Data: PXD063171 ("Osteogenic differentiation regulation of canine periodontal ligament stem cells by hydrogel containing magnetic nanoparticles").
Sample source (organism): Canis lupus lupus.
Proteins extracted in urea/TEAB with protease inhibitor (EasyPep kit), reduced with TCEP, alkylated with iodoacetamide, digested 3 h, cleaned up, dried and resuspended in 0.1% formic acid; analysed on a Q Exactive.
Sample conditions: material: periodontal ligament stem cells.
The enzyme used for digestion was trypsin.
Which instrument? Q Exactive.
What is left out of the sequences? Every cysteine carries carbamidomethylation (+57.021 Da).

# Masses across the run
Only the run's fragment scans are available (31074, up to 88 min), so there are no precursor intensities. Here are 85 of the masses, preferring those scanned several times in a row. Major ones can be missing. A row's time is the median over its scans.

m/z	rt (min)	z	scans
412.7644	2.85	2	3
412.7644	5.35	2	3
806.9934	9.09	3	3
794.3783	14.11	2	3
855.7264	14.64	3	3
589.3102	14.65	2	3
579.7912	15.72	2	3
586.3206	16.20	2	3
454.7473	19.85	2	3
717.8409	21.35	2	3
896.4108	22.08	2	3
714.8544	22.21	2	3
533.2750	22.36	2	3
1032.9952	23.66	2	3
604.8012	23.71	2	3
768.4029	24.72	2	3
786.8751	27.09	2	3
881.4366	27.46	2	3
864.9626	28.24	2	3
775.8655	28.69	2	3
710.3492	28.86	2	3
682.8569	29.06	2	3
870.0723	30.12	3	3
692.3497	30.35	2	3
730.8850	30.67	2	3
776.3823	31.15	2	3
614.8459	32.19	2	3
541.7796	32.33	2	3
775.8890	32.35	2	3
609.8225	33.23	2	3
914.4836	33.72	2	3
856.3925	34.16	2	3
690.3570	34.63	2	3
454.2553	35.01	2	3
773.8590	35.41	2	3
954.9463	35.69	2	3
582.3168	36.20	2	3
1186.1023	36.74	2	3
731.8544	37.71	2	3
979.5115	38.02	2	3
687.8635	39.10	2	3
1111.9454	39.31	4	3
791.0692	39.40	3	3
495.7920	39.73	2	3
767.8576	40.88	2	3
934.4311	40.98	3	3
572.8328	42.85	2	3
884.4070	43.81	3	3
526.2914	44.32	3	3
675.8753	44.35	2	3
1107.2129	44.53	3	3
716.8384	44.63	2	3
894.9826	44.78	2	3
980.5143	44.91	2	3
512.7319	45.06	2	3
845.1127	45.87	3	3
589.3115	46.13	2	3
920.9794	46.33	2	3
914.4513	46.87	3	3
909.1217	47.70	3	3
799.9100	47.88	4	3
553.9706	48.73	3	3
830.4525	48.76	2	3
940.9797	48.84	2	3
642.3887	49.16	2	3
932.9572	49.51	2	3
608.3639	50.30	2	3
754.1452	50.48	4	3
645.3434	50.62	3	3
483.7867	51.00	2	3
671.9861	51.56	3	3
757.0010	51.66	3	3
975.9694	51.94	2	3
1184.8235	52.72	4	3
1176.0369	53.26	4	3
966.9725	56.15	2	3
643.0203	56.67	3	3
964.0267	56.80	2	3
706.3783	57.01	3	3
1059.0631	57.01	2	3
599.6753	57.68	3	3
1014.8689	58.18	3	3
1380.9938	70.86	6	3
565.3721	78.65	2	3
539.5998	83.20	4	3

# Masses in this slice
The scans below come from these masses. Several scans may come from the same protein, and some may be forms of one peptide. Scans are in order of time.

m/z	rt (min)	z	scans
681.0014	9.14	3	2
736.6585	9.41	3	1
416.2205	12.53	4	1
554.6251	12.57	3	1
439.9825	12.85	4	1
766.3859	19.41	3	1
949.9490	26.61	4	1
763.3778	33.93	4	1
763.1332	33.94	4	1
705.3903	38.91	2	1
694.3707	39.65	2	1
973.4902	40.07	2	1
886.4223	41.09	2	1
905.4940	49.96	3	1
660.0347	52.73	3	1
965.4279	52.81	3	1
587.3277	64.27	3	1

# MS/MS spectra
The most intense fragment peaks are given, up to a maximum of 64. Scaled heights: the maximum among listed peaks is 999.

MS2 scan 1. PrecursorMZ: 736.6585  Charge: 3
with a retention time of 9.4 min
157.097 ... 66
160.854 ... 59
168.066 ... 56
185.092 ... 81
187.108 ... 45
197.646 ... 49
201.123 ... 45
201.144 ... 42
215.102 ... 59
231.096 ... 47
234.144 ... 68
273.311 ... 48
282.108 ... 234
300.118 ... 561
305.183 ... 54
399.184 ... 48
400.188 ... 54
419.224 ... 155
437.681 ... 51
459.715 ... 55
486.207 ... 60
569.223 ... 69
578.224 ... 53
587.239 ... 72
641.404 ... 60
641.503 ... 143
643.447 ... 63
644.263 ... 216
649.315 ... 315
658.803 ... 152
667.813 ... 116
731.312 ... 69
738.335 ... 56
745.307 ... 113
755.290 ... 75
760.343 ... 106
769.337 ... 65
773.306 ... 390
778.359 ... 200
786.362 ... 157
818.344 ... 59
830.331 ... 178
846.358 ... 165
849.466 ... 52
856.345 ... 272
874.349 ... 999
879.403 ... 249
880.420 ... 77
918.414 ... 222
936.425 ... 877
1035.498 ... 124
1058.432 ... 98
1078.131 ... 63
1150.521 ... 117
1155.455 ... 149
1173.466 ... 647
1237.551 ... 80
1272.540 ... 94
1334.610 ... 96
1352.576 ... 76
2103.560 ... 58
Sequence: ENREDETPSDVGTETENASK (0.99)
Protein: Myosin IXB (A0A8C0SV30)
Assignments: 234.144 (y2+ +SK) | 305.183 (y3+ +A) | 419.224 (y4+ +N) | 649.315 (y6+ +TE) | 778.359 (y7+ +E) | 879.403 (y8+ +T) | 936.425 (y9+ +G) | 1035.498 (y10+ +V) | 1150.521 (y11+ +D) | 1237.551 (y12+ +S) | 1334.610 (y13+ +P) | 667.813 (y13++) | 400.188 (b3+ +ENR) | 644.263 (b5+ +ED) | 773.306 (b6+ +E) | 874.349 (b7+ +T) | 437.681 (b7++) | 486.207 (b8++ +P) | 1058.432 (b9+ +S) | 1173.466 (b10+ +D) | 587.239 (b10++) | 1272.540 (b11+ +V) | 760.343 (y7-H2O+) | 918.414 (y9-H2O+) | 459.715 (y9-H2O++) | 658.803 (y13-H2O++) | 755.290 (b6-H2O+) | 856.345 (b7-H2O+) | 1155.455 (b10-H2O+) | 578.224 (b10-H2O++) | 745.307 (a6+) | 846.358 (a7+) | 157.097 (int(VG)) | 185.092 (int(PS)) | 187.108 (int(DV-CO)) | 215.102 (int(DV)) | 231.096 (int(ET)) | 282.108 (int(PSD-H2O)) | 300.118 (int(PSD))

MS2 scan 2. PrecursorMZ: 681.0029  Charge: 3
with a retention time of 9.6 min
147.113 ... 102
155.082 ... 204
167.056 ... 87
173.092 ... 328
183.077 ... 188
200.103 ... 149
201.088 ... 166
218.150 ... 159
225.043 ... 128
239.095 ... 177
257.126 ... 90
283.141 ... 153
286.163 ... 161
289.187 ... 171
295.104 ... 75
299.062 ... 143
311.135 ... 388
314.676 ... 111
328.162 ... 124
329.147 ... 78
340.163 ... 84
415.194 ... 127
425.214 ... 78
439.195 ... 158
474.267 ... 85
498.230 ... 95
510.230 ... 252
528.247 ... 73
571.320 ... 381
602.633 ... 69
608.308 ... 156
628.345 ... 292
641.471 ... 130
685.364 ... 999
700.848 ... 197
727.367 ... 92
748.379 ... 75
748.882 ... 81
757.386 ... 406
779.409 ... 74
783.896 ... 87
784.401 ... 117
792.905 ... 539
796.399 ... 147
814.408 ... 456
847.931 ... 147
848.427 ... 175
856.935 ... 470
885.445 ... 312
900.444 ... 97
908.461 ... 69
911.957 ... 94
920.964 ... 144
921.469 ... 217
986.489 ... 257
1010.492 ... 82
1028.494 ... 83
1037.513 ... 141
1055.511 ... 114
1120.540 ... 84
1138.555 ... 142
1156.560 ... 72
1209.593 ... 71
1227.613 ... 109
Sequence: EAQQALREETAEGGPGQAAK (0.99)
Protein: Myosin IXB (A0A8C0SV30)
Assignments: 147.113 (y1+ +K) | 218.150 (y2+ +A) | 289.187 (y3+ +A) | 474.267 (y5+ +GQ) | 571.320 (y6+ +P) | 286.163 (y6++) | 628.345 (y7+ +G) | 314.676 (y7++) | 685.364 (y8+ +G) | 814.408 (y9+ +E) | 885.445 (y10+ +A) | 986.489 (y11+ +T) | 700.848 (y14++ +REE) | 757.386 (y15++ +L) | 792.905 (y16++ +A) | 856.935 (y17++ +Q) | 920.964 (y18++ +Q) | 201.088 (b2+ +EA) | 329.147 (b3+ +Q) | 528.247 (b5+ +QA) | 1055.511 (b9+) | 1156.560 (b10+ +T) | 1227.613 (b11+ +A) | 796.399 (y9-H2O+) | 748.379 (y15-H2O++) | 748.882 (y15-NH3++) | 783.896 (y16-H2O++) | 784.401 (y16-NH3++) | 847.931 (y17-H2O++) | 848.427 (y17-NH3++) | 911.957 (y18-H2O++) | 183.077 (b2-H2O+) | 311.135 (b3-H2O+) | 439.195 (b4-H2O+) | 510.230 (b5-H2O+) | 779.409 (b7-H2O+) | 908.461 (b8-H2O+) | 1037.513 (b9-H2O+) | 1138.555 (b10-H2O+) | 1209.593 (b11-H2O+) | 173.092 (a2+) | 155.082 (int(GP)) | 200.103 (int(AQ)) | 257.126 (int(QQ)) | 283.141 (int(PGQ)) | 328.162 (int(AQQ)) | 340.163 (int(GPGQ)) | 415.194 (int(REE)) | 425.214 (int(PGQAA)) | 921.469 (y18++ isotope)

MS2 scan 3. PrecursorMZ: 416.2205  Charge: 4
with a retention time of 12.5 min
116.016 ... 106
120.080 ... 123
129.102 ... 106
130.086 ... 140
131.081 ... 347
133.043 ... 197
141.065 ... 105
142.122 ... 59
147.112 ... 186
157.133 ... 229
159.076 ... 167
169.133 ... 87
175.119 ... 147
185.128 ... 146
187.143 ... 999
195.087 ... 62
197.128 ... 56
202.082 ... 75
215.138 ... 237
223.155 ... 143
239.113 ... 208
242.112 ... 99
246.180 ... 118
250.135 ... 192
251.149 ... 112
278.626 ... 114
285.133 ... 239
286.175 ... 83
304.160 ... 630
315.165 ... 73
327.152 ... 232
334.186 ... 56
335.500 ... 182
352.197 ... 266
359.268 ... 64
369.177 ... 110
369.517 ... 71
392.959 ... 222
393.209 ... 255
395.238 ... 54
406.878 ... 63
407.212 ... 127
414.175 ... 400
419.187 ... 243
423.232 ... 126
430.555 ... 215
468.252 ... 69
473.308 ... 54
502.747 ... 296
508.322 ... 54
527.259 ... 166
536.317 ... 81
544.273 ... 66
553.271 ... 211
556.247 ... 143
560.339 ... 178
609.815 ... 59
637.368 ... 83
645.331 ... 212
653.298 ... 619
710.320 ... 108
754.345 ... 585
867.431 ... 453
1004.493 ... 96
Sequence: GTTLALTHITPHDER (0.99)
Protein: Cell surface glycoprotein MUC18 (MCAM, A0A8I3NKJ4)
Assignments: 175.119 (y1+ +R) | 304.160 (y2+ +E) | 419.187 (y3+ +D) | 556.247 (y4+ +H) | 278.626 (y4++) | 653.298 (y5+ +P) | 327.152 (y5++) | 754.345 (y6+ +T) | 867.431 (y7+ +I) | 1004.493 (y8+ +H) | 502.747 (y8++) | 335.500 (y8+++) | 553.271 (y9++ +T) | 609.815 (y10++ +L) | 406.878 (y10+++) | 645.331 (y11++ +A) | 430.555 (y11+++) | 468.252 (y12+++ +L) | 159.076 (b2+ +GT) | 141.065 (b2-H2O+) | 242.112 (b3-H2O+) | 131.081 (a2+) | 157.133 (int(LA-CO)) | 185.128 (int(LA)) | 187.143 (int(TL-CO)) | 197.128 (int(TL-H2O)) | 215.138 (int(TL)) | 223.155 (int(HI-CO)) | 239.113 (int(TH)) | 251.149 (int(HI)) | 286.175 (int(TLA)) | 334.186 (int(LTH-H2O)) | 352.197 (int(LTH)) | 423.232 (int(ALTH))

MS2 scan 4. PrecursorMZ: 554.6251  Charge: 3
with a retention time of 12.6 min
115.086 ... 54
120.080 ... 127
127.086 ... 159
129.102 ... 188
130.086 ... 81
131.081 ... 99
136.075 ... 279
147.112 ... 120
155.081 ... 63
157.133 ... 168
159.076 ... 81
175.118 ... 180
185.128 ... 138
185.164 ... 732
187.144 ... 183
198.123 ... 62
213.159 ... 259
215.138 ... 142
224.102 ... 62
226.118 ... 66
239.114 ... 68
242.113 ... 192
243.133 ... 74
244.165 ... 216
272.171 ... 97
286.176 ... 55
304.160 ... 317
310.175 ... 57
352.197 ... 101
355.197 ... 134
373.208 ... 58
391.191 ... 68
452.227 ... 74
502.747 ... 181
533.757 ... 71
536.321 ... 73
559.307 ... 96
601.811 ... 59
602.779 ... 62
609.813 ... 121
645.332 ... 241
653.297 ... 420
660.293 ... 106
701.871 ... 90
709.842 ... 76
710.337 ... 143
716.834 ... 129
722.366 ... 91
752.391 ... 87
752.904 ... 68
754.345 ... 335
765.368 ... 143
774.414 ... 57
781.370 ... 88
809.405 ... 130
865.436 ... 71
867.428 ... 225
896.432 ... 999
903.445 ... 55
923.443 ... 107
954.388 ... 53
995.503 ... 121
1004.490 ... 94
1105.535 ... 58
The same neutral mass as scan 3, at another charge and at about the same time. Shared peaks include scan 3's y2+, y5+, y6+, y7+, y8+, y8++, y10++ and y11++.
Sequence: GTTLALTHITPHDER (0.99)
Protein: Cell surface glycoprotein MUC18 (MCAM, A0A8I3NKJ4)
Assignments: 175.118 (y1+ +R) | 304.160 (y2+ +E) | 653.297 (y5+ +PHD) | 754.345 (y6+ +T) | 867.428 (y7+ +I) | 1004.490 (y8+ +H) | 502.747 (y8++) | 1105.535 (y9+ +T) | 609.813 (y10++ +L) | 645.332 (y11++ +A) | 701.871 (y12++ +L) | 752.391 (y13++ +T) | 159.076 (b2+ +GT) | 373.208 (b4+ +TL) | 242.113 (b3-H2O+) | 355.197 (b4-H2O+) | 131.081 (a2+) | 286.176 (int(TLA)) | 352.197 (int(LTH))

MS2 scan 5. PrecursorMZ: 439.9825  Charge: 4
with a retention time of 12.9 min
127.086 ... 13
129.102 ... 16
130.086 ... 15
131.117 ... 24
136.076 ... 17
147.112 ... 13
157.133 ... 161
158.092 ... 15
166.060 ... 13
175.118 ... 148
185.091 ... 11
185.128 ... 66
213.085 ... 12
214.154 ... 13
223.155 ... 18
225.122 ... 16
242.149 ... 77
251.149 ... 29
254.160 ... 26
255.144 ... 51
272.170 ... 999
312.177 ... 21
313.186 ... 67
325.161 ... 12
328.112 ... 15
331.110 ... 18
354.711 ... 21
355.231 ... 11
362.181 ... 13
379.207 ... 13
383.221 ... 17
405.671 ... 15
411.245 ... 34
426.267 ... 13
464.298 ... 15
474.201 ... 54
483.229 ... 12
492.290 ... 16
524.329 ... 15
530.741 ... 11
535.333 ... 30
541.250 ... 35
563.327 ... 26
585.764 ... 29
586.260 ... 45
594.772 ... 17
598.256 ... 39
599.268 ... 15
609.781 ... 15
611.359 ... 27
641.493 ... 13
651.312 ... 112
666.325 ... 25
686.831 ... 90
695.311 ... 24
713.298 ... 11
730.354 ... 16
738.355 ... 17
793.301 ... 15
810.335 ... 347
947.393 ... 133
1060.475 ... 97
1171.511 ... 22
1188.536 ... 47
Sequence: LALQLHPDRNPDDPR (0.99)
Protein: DnaJ homolog subfamily B member 11 (DNAJB11, P81999)
Assignments: 175.118 (y1+ +R) | 272.170 (y2+ +P) | 599.268 (y5+ +PDD) | 541.250 (y9++) | 609.781 (y10++ +H) | 666.325 (y11++ +L) | 730.354 (y12++ +Q) | 185.128 (b2+ +LA) | 426.267 (b4+ +LQ) | 158.092 (y1-NH3+) | 254.160 (y2-H2O+) | 255.144 (y2-NH3+) | 695.311 (y6-H2O+) | 157.133 (a2+) | 185.091 (int(PD-CO)) | 213.085 (int(PD)) | 214.154 (int(LQ-CO)) | 223.155 (int(LH-CO)) | 242.149 (int(LQ)) | 251.149 (int(LH)) | 313.186 (int(ALQ)) | 328.112 (int(PDD)) | 355.231 (int(LQL)) | 379.207 (int(QLH)) | 483.229 (int(PDRN)) | 492.290 (int(LQLH))

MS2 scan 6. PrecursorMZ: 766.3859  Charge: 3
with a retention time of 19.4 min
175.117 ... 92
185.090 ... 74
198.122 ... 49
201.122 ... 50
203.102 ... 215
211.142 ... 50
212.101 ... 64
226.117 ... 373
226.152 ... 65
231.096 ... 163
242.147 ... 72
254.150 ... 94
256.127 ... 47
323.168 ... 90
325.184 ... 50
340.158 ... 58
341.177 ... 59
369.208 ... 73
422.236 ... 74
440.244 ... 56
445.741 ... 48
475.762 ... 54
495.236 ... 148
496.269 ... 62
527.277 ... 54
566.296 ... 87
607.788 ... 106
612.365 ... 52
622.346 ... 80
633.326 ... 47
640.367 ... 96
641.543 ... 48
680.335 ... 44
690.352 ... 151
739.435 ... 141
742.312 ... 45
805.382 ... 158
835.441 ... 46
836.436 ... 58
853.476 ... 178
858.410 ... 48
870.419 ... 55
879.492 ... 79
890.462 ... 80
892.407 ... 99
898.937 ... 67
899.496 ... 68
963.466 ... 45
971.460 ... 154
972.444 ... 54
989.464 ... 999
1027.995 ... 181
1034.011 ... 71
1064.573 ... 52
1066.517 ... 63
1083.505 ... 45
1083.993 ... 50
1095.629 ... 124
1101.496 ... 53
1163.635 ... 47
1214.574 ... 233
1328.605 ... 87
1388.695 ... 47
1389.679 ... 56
Sequence: TEPGVSVSLVNPQPSN[+0.9840]GHFTTK (0.90)
Protein: Leucine--tRNA ligase, cytoplasmic (LARS1, A0A8C0QPR1)
Assignments: 496.269 (y4+) | 633.326 (y5+ +H) | 690.352 (y6+ +G) | 805.382 (y7+ +N[+0.9840]) | 892.407 (y8+ +S) | 989.464 (y9+ +P) | 495.236 (y9++) | 1214.574 (y11+ +PQ) | 607.788 (y11++) | 1328.605 (y12+ +N) | 1034.011 (y20++) | 231.096 (b2+ +TE) | 971.460 (y9-H2O+) | 972.444 (y9-NH3+) | 898.937 (y17-NH3++) | 1066.517 (b11-NH3+) | 1388.695 (b14-NH3+) | 203.102 (a2+) | 185.090 (int(PS)) | 198.122 (int(PQ-CO)) | 201.122 (int(SL)) | 212.101 (int(NP)) | 226.117 (int(PQ)) | 254.150 (int(PGV)) | 323.168 (int(PQP)) | 340.158 (int(NPQ)) | 341.177 (int(PGVS)) | 440.244 (int(PGVSV)) | 527.277 (int(PGVSVS))

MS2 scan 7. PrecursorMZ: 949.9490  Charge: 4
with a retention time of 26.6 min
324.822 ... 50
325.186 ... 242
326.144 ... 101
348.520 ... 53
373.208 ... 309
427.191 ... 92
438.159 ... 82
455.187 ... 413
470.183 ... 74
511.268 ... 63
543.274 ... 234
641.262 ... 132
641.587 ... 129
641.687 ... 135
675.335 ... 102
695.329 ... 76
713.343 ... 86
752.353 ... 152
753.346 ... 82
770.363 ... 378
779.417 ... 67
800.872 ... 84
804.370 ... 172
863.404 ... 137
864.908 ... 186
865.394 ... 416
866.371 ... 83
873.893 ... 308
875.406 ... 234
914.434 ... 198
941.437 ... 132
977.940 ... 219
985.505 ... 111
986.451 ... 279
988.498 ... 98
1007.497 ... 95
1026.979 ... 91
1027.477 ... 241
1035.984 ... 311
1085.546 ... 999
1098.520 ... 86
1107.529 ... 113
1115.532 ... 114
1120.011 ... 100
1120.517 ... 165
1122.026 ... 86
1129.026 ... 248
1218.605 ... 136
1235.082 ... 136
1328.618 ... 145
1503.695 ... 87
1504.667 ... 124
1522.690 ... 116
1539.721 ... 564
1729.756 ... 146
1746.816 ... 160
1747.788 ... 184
Sequence: QDPEPSEDREHLALEPQVWPNNEPLAESSQPEK with an M+1 precursor (0.90)
Protein: Myosin IXB (A0A8C0SV30)
Assignments: 373.208 (y3+ +PEK) | 675.335 (y6+ +SSQ) | 804.370 (y7+ +E) | 875.406 (y8+ +A) | 988.498 (y9+ +L) | 1085.546 (y10+ +P) | 543.274 (y10++) | 1328.618 (y12+ +NE) | 1539.721 (y14+ +PN) | 770.363 (y14++) | 863.404 (y15++ +W) | 470.183 (b4+) | 1504.667 (b13+) | 873.893 (b15++ +LE) | 986.451 (b17++ +PQ) | 1035.984 (b18++ +V) | 1129.026 (b19++ +W) | 1522.690 (y14-NH3+) | 800.872 (b14-NH3++) | 1729.756 (b15-NH3+) | 865.394 (b15-NH3++) | 977.940 (b17-NH3++) | 1026.979 (b18-H2O++) | 1027.477 (b18-NH3++) | 1120.011 (b19-H2O++) | 1120.517 (b19-NH3++) | 325.186 (int(PQV)) | 326.144 (int(PNN)) | 455.187 (int(PNNE)) | 511.268 (int(PQVW))

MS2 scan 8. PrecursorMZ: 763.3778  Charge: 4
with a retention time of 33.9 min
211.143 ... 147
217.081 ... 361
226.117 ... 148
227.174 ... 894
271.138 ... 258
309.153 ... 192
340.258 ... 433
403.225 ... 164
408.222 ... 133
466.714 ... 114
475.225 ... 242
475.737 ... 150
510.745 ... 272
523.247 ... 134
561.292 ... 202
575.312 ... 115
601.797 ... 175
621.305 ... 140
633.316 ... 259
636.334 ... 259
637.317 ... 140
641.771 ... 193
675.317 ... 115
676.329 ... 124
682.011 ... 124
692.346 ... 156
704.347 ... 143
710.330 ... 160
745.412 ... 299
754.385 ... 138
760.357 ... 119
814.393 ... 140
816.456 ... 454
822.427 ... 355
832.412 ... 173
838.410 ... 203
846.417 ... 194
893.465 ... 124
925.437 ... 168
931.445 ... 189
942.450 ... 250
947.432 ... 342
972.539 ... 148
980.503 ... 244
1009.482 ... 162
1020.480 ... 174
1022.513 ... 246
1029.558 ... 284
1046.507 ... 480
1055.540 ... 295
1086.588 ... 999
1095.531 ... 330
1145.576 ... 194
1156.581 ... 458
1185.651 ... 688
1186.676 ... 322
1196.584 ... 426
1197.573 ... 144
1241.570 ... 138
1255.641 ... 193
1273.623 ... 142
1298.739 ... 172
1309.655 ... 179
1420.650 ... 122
Sequence: QHVQGAAQEAVTAAGASAQQVVDQATEAGQK with an M+1 precursor (0.80); QHVQGAAQEAVTAAGASAQ[+0.9840]QVVDQATEAGQK (0.05)
Protein: Adiposis regulatory factor (ADIRF, A0A8C0R9M3)
Assignments, assuming the first: 403.225 (y4+) | 633.316 (y6+ +TE) | 704.347 (y7+ +A) | 832.412 (y8+ +Q) | 947.432 (y9+ +D) | 1046.507 (y10+ +V) | 1145.576 (y11+ +V) | 1273.623 (y12+ +Q) | 637.317 (y12++) | 621.305 (b6+) | 692.346 (b7+ +A) | 475.225 (b9++ +QE) | 1020.480 (b10+ +A) | 510.745 (b10++) | 814.393 (y8-H2O+) | 1255.641 (y12-H2O+) | 675.317 (b7-NH3+) | 931.445 (b9-H2O+) | 466.714 (b9-NH3++) | 601.797 (b12-H2O++) | 271.138 (int(AAQ))

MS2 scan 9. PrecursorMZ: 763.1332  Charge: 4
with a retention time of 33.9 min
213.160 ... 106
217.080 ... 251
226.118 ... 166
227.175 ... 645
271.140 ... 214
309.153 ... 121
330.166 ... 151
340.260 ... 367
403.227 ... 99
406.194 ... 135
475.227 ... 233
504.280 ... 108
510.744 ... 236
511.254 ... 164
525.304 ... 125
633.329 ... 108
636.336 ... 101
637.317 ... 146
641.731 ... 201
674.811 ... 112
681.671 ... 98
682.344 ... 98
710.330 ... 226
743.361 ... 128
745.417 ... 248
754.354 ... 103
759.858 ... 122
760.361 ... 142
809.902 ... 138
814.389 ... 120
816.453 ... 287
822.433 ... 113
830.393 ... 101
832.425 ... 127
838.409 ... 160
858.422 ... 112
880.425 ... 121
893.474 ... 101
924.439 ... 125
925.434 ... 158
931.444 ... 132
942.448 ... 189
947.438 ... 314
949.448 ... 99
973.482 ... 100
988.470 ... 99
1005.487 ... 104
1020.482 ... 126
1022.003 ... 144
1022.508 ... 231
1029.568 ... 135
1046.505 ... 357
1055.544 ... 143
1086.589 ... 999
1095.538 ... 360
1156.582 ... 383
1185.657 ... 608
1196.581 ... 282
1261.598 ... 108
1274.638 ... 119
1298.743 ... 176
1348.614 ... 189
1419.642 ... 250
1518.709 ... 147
Sequence: QHVQGAAQEAVTAAGASAQQVVDQATEAGQK (0.90)
Protein: Adiposis regulatory factor (ADIRF, A0A8C0R9M3)
Assignments: 403.227 (y4+) | 947.438 (y9+) | 1046.505 (y10+ +V) | 637.317 (y12++ +QV) | 949.448 (b9+) | 475.227 (b9++) | 1020.482 (b10+ +A) | 510.744 (b10++) | 931.444 (b9-H2O+) | 880.425 (b19-NH3++)

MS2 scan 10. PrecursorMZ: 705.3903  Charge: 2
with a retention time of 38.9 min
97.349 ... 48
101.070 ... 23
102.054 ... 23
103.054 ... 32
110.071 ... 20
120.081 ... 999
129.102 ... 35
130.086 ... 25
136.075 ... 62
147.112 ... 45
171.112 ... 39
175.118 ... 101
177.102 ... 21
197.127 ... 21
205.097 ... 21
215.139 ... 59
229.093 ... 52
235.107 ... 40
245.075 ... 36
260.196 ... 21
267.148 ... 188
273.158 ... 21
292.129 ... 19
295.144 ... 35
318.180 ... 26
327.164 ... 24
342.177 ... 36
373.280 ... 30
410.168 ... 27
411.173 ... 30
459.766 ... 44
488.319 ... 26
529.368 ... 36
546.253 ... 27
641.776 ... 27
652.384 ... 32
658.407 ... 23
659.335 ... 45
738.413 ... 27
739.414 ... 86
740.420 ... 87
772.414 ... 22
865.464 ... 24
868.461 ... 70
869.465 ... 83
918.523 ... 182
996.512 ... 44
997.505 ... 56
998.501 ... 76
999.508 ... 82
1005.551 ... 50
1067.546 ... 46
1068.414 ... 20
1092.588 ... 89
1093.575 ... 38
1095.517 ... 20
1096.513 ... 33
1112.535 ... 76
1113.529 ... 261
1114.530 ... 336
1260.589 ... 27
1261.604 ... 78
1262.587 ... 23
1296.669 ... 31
Sequence: LGFSSPYEGVLIK (0.99)
Protein: Myosin IXB (A0A8C0SV30)
Assignments: 147.112 (y1+ +K) | 260.196 (y2+ +I) | 373.280 (y3+ +L) | 529.368 (y5+ +GV) | 658.407 (y6+ +E) | 918.523 (y8+ +PY) | 459.766 (y8++) | 1005.551 (y9+ +S) | 1092.588 (y10+ +S) | 1296.669 (y12+ +GF) | 171.112 (b2+ +LG) | 318.180 (b3+ +F) | 129.102 (y1-H2O+) | 130.086 (y1-NH3+) | 292.129 (int(GFS)) | 546.253 (int(PYEGV)) | 659.335 (int(PYEGVL)) | 102.054 (imm(E)) | 120.081 (imm(F)) | 136.075 (imm(Y))

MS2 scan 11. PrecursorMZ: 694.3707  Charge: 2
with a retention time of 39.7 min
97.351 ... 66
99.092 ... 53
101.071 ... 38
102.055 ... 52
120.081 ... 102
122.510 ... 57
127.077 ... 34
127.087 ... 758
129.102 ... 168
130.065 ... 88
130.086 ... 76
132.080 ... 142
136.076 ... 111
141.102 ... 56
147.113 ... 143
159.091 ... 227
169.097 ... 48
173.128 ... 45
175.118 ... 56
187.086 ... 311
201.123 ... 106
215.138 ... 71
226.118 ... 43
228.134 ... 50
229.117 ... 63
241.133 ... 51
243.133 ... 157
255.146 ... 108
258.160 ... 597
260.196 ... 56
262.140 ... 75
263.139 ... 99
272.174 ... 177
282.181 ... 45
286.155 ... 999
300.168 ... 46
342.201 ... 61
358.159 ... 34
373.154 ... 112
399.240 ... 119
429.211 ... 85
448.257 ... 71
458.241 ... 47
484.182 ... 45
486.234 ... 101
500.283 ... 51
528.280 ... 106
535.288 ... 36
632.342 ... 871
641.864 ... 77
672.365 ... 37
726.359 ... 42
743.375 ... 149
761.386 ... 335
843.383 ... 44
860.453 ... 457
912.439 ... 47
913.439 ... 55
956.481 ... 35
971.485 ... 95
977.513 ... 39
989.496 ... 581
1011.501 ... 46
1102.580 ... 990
Sequence: VWLEVEPSGMLK (0.99)
Protein: Cell surface glycoprotein MUC18 (MCAM, A0A8I3NKJ4)
Assignments: 147.113 (y1+ +K) | 260.196 (y2+ +L) | 448.257 (y4+ +GM) | 535.288 (y5+ +S) | 632.342 (y6+ +P) | 761.386 (y7+ +E) | 860.453 (y8+ +V) | 989.496 (y9+ +E) | 1102.580 (y10+ +L) | 286.155 (b2+ +VW) | 399.240 (b3+ +L) | 528.280 (b4+ +E) | 129.102 (y1-H2O+) | 130.086 (y1-NH3+) | 743.375 (y7-H2O+) | 971.485 (y9-H2O+) | 258.160 (a2+) | 500.283 (a4+) | 201.123 (int(EV-CO)) | 215.138 (int(LE-CO)) | 229.117 (int(EV)) | 243.133 (int(LE)) | 272.174 (int(WL-CO)) | 300.168 (int(WL)) | 342.201 (int(LEV)) | 358.159 (int(EVE)) | 373.154 (int(PSGM)) | 429.211 (int(WLE)) | 486.234 (int(PSGML)) | 102.055 (imm(E)) | 159.091 (imm(W))

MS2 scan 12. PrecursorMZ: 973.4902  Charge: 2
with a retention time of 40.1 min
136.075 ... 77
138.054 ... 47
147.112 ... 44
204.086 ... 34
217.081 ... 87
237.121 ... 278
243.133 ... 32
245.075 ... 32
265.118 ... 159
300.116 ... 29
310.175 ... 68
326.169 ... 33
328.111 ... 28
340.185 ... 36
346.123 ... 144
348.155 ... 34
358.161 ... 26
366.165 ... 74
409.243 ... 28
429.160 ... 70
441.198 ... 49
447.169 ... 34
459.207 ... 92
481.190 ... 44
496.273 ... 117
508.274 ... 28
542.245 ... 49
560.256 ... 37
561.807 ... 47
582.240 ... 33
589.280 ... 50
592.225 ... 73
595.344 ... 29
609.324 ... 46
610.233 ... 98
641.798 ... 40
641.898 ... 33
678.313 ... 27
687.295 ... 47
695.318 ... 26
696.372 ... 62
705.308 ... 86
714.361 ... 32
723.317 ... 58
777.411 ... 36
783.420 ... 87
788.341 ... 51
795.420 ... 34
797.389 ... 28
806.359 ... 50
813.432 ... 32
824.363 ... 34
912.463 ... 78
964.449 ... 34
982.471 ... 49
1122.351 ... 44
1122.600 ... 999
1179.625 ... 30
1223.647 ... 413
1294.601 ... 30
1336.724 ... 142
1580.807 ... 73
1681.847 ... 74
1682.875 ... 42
Sequence: TYTDELTPIESTVSVYK (0.99)
Protein: NADH dehydrogenase [ubiquinone] iron-sulfur protein 3, mitochondrial (A0A8C0SSI5)
Assignments: 147.112 (y1+ +K) | 310.175 (y2+ +Y) | 409.243 (y3+ +V) | 496.273 (y4+ +S) | 595.344 (y5+ +V) | 783.420 (y7+ +ST) | 912.463 (y8+ +E) | 1122.600 (y10+ +PI) | 561.807 (y10++) | 1223.647 (y11+ +T) | 1336.724 (y12+ +L) | 1580.807 (y14+ +DE) | 1681.847 (y15+ +T) | 265.118 (b2+ +TY) | 366.165 (b3+ +T) | 481.190 (b4+ +D) | 610.233 (b5+ +E) | 723.317 (b6+ +L) | 824.363 (b7+ +T) | 348.155 (b3-H2O+) | 592.225 (b5-H2O+) | 705.308 (b6-H2O+) | 806.359 (b7-H2O+) | 237.121 (a2+) | 582.240 (a5+) | 695.318 (a6+) | 217.081 (int(TD)) | 243.133 (int(EL)) | 245.075 (int(DE)) | 328.111 (int(TDE-H2O)) | 340.185 (int(PIE)) | 346.123 (int(TDE)) | 358.161 (int(DEL)) | 459.207 (int(TDEL)) | 136.075 (imm(Y))

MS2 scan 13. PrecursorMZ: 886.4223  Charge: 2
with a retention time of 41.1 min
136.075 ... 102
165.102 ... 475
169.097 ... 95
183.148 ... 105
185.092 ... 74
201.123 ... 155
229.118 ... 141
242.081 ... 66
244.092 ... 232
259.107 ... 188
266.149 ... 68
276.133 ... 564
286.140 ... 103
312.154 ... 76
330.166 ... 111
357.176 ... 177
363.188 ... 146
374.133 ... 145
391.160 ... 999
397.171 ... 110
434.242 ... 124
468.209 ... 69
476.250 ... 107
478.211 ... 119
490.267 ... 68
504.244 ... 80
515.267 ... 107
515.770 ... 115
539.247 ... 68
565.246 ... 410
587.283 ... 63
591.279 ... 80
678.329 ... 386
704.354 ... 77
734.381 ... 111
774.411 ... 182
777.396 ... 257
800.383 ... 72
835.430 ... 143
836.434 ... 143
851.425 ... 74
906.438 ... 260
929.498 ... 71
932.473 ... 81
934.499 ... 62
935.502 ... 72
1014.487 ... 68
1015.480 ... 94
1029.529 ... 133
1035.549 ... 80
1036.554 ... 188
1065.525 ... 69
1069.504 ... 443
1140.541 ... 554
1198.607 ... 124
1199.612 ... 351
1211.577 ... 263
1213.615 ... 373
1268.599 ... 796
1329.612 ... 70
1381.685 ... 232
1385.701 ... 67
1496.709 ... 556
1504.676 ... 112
Sequence: FQDLGAAYEVLSDSEK (0.99)
Protein: DnaJ homolog subfamily B member 11 (DNAJB11, P81999)
Assignments: 363.188 (y3+ +SEK) | 478.211 (y4+ +D) | 565.246 (y5+ +S) | 678.329 (y6+ +L) | 777.396 (y7+ +V) | 906.438 (y8+ +E) | 1069.504 (y9+ +Y) | 1140.541 (y10+ +A) | 1211.577 (y11+ +A) | 1268.599 (y12+ +G) | 1381.685 (y13+ +L) | 276.133 (b2+ +FQ) | 391.160 (b3+ +D) | 504.244 (b4+ +L) | 259.107 (b2-NH3+) | 374.133 (b3-NH3+) | 476.250 (a4+) | 201.123 (int(LS)) | 229.118 (int(DL)) | 244.092 (int(QD)) | 286.140 (int(DLG)) | 357.176 (int(QDL)) | 136.075 (imm(Y))

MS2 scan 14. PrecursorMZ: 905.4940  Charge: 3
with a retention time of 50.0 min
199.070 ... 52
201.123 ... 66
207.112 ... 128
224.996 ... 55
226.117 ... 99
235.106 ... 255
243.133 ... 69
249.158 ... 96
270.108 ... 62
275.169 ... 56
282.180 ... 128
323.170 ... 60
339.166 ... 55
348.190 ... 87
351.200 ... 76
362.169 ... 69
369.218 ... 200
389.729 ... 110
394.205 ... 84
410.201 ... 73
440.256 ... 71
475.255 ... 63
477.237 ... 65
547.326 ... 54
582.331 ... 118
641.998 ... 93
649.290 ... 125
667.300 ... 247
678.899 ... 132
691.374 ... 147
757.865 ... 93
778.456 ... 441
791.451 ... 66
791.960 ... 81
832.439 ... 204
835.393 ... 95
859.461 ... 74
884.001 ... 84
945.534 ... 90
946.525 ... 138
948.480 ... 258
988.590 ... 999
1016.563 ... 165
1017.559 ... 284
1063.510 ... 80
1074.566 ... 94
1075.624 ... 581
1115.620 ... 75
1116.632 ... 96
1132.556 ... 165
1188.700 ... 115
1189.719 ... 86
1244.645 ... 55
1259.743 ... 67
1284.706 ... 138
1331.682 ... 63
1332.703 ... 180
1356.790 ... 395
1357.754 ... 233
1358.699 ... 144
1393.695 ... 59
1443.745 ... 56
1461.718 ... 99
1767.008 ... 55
Sequence: GASEGPPAPALPSPGAPALSPLPVAAAPPR with an M+1 precursor (0.90)
Protein: Myosin IXB (A0A8C0SV30)
Assignments: 369.218 (y3+ +PPR) | 440.256 (y4+ +A) | 582.331 (y6+ +AA) | 778.456 (y8+ +PV) | 389.729 (y8++) | 988.590 (y10+ +PL) | 1075.624 (y11+ +S) | 1188.700 (y12+ +L) | 1259.743 (y13+ +A) | 1356.790 (y14+ +P) | 678.899 (y14++) | 791.451 (y17++ +PGA) | 667.300 (b8+) | 835.393 (b10+ +PA) | 948.480 (b11+ +L) | 1132.556 (b13+ +PS) | 1284.706 (y28-NH3++) | 649.290 (b8-H2O+) | 201.123 (int(LS)) | 226.117 (int(PGA)) | 282.180 (int(PAL)) | 323.170 (int(GPPA)) | 339.166 (int(PSPG)) | 394.205 (int(PGAPA)) | 410.201 (int(PSPGA))

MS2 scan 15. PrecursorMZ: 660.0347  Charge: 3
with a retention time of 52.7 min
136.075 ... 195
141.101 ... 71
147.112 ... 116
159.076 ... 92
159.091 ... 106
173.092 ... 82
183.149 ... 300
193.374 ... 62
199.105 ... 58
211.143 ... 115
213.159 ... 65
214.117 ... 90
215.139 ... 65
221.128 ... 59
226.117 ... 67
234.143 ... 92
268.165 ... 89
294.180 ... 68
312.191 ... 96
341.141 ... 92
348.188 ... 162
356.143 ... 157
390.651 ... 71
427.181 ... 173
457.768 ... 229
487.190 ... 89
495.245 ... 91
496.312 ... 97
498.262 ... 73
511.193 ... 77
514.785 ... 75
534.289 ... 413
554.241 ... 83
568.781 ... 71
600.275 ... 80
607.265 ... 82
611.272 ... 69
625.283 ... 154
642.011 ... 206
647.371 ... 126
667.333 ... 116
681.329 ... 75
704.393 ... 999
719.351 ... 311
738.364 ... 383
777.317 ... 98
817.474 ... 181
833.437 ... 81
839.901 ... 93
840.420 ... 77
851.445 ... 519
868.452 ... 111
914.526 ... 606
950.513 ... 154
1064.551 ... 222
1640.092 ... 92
Sequence: APEEPTILVNPLGISVNSK (0.99)
Protein: Cell surface glycoprotein MUC18 (MCAM, A0A8I3NKJ4)
Assignments: 147.112 (y1+ +K) | 234.143 (y2+ +S) | 348.188 (y3+ +N) | 534.289 (y5+ +SV) | 647.371 (y6+ +I) | 704.393 (y7+ +G) | 817.474 (y8+ +L) | 914.526 (y9+ +P) | 457.768 (y9++) | 514.785 (y10++ +N) | 427.181 (b4+) | 625.283 (b6+ +PT) | 738.364 (b7+ +I) | 851.445 (b8+ +L) | 950.513 (b9+ +V) | 1064.551 (b10+ +N) | 607.265 (b6-H2O+) | 833.437 (b8-H2O+) | 141.101 (a2+) | 183.149 (int(PL-CO)) | 199.105 (int(PT)) | 211.143 (int(PL)) | 213.159 (int(LV)) | 214.117 (int(VN)) | 215.139 (int(TI)) | 268.165 (int(PLG)) | 294.180 (int(PTI-H2O)) | 312.191 (int(PTI)) | 356.143 (int(PEE)) | 554.241 (int(PEEPT))

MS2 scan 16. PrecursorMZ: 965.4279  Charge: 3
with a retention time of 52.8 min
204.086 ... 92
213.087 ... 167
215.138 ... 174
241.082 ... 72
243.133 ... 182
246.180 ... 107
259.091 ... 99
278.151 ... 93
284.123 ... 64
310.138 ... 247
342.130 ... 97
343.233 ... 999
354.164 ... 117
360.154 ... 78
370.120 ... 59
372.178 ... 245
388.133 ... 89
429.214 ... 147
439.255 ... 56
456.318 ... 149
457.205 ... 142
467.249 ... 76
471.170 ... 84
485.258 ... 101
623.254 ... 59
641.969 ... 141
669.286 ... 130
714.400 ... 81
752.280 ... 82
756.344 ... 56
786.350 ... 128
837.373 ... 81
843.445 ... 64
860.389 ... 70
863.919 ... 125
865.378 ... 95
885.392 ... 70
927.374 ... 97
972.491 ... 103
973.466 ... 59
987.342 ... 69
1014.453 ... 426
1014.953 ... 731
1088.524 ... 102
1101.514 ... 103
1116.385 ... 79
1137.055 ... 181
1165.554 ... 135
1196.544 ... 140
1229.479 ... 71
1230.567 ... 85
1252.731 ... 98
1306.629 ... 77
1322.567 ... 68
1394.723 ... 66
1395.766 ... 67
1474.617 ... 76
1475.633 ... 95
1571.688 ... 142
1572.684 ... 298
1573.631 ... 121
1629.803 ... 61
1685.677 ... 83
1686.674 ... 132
Sequence: EIELYGCPPDFPDEEEEEEEIPVK with an M+2 precursor (0.99)
Protein: Leucine--tRNA ligase, cytoplasmic (LARS1, A0A8C0QPR1)
Assignments: 246.180 (y2+ +VK) | 343.233 (y3+ +P) | 456.318 (y4+ +I) | 714.400 (y6+ +EE) | 843.445 (y7+ +E) | 972.491 (y8+ +E) | 1101.514 (y9+ +E) | 1230.567 (y10+ +E) | 1474.617 (y12+ +DE) | 1571.688 (y13+ +P) | 786.350 (y13++) | 1014.453 (y17++) | 243.133 (b2+ +EI) | 372.178 (b3+ +E) | 485.258 (b4+ +L) | 865.378 (b7+ +YGC) | 354.164 (b3-H2O+) | 467.249 (b4-H2O+) | 215.138 (a2+) | 837.373 (a7+) | 310.138 (int(PPD)) | 342.130 (int(PDE)) | 360.154 (int(PDF)) | 388.133 (int(EEE)) | 439.255 (int(EIPV)) | 457.205 (int(PPDF)) | 471.170 (int(PDEE)) | 669.286 (int(PPDFPD)) | 1014.953 (y17++ isotope) | 1475.633 (y12+ isotope) | 1572.684 (y13+ isotope)

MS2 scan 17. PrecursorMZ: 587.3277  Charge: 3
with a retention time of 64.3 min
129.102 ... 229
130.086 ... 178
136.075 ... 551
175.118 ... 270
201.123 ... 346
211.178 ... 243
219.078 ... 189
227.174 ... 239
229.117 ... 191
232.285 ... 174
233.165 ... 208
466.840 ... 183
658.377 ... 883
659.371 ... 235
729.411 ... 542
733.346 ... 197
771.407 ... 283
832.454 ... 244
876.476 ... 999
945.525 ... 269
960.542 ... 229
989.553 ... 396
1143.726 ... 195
Sequence: MSPSALAIIFAPCLLR (0.90)
Protein: Myosin IXB (A0A8C0SV30)
Assignments: 175.118 (y1+ +R) | 658.377 (y5+) | 729.411 (y6+ +A) | 876.476 (y7+ +F) | 989.553 (y8+ +I) | 219.078 (b2+ +MS) | 771.407 (b8+) | 227.174 (int(II))

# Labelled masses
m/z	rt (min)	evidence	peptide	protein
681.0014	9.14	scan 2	EAQQALREETAEGGPGQAAK	Myosin IXB (A0A8C0SV30)
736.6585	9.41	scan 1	ENREDETPSDVGTETENASK	Myosin IXB (A0A8C0SV30)
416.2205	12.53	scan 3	GTTLALTHITPHDER	MCAM
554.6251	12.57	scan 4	GTTLALTHITPHDER	MCAM
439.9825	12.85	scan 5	LALQLHPDRNPDDPR	DNAJB11
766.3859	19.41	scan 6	TEPGVSVSLVNPQPSN[+0.9840]GHFTTK	LARS1
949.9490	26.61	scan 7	QDPEPSEDREHLALEPQVWPNNEPLAESSQPEK with an M+1 precursor	Myosin IXB (A0A8C0SV30)
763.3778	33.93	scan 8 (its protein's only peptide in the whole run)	QHVQGAAQEAVTAAGASAQQVVDQATEAGQK with an M+1 precursor (uncertain)	ADIRF (rests on one peptide)
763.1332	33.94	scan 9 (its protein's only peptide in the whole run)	QHVQGAAQEAVTAAGASAQQVVDQATEAGQK	ADIRF (rests on one peptide)
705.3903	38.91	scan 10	LGFSSPYEGVLIK	Myosin IXB (A0A8C0SV30)
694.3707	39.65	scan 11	VWLEVEPSGMLK	MCAM
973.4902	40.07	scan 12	TYTDELTPIESTVSVYK	NADH dehydrogenase [ubiquinone] iron-sulfur protein 3, mitochondrial (A0A8C0SSI5)
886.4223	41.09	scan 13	FQDLGAAYEVLSDSEK	DNAJB11
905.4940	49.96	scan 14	GASEGPPAPALPSPGAPALSPLPVAAAPPR with an M+1 precursor	Myosin IXB (A0A8C0SV30)
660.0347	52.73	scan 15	APEEPTILVNPLGISVNSK	MCAM
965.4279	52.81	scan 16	EIELYGCPPDFPDEEEEEEEIPVK with an M+2 precursor	LARS1
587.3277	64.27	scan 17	MSPSALAIIFAPCLLR	Myosin IXB (A0A8C0SV30)

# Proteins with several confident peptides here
- Scans 1, 2, 7, 10, 14 and 17: 6 peptides of Myosin IXB (A0A8C0SV30). These scans cover residues 1059-1078, 1085-1117, 1194-1213, 1841-1856, 1922-1934 and 2019-2048 of its 2160 residues.
- Scans 3, 4, 11 and 15: 3 peptides of Cell surface glycoprotein MUC18 (MCAM, A0A8I3NKJ4). These scans cover residues 193-207, 230-248 and 347-358 of its 733 residues.
- Scans 5 and 13: 2 peptides of DnaJ homolog subfamily B member 11 (DNAJB11, P81999). These scans cover residues 48-62 and 67-82 of its 358 residues.
- Scans 6 and 16: 2 peptides of Leucine--tRNA ligase, cytoplasmic (LARS1, A0A8C0QPR1). These scans cover residues 107-130 and 1063-1084 of its 1224 residues.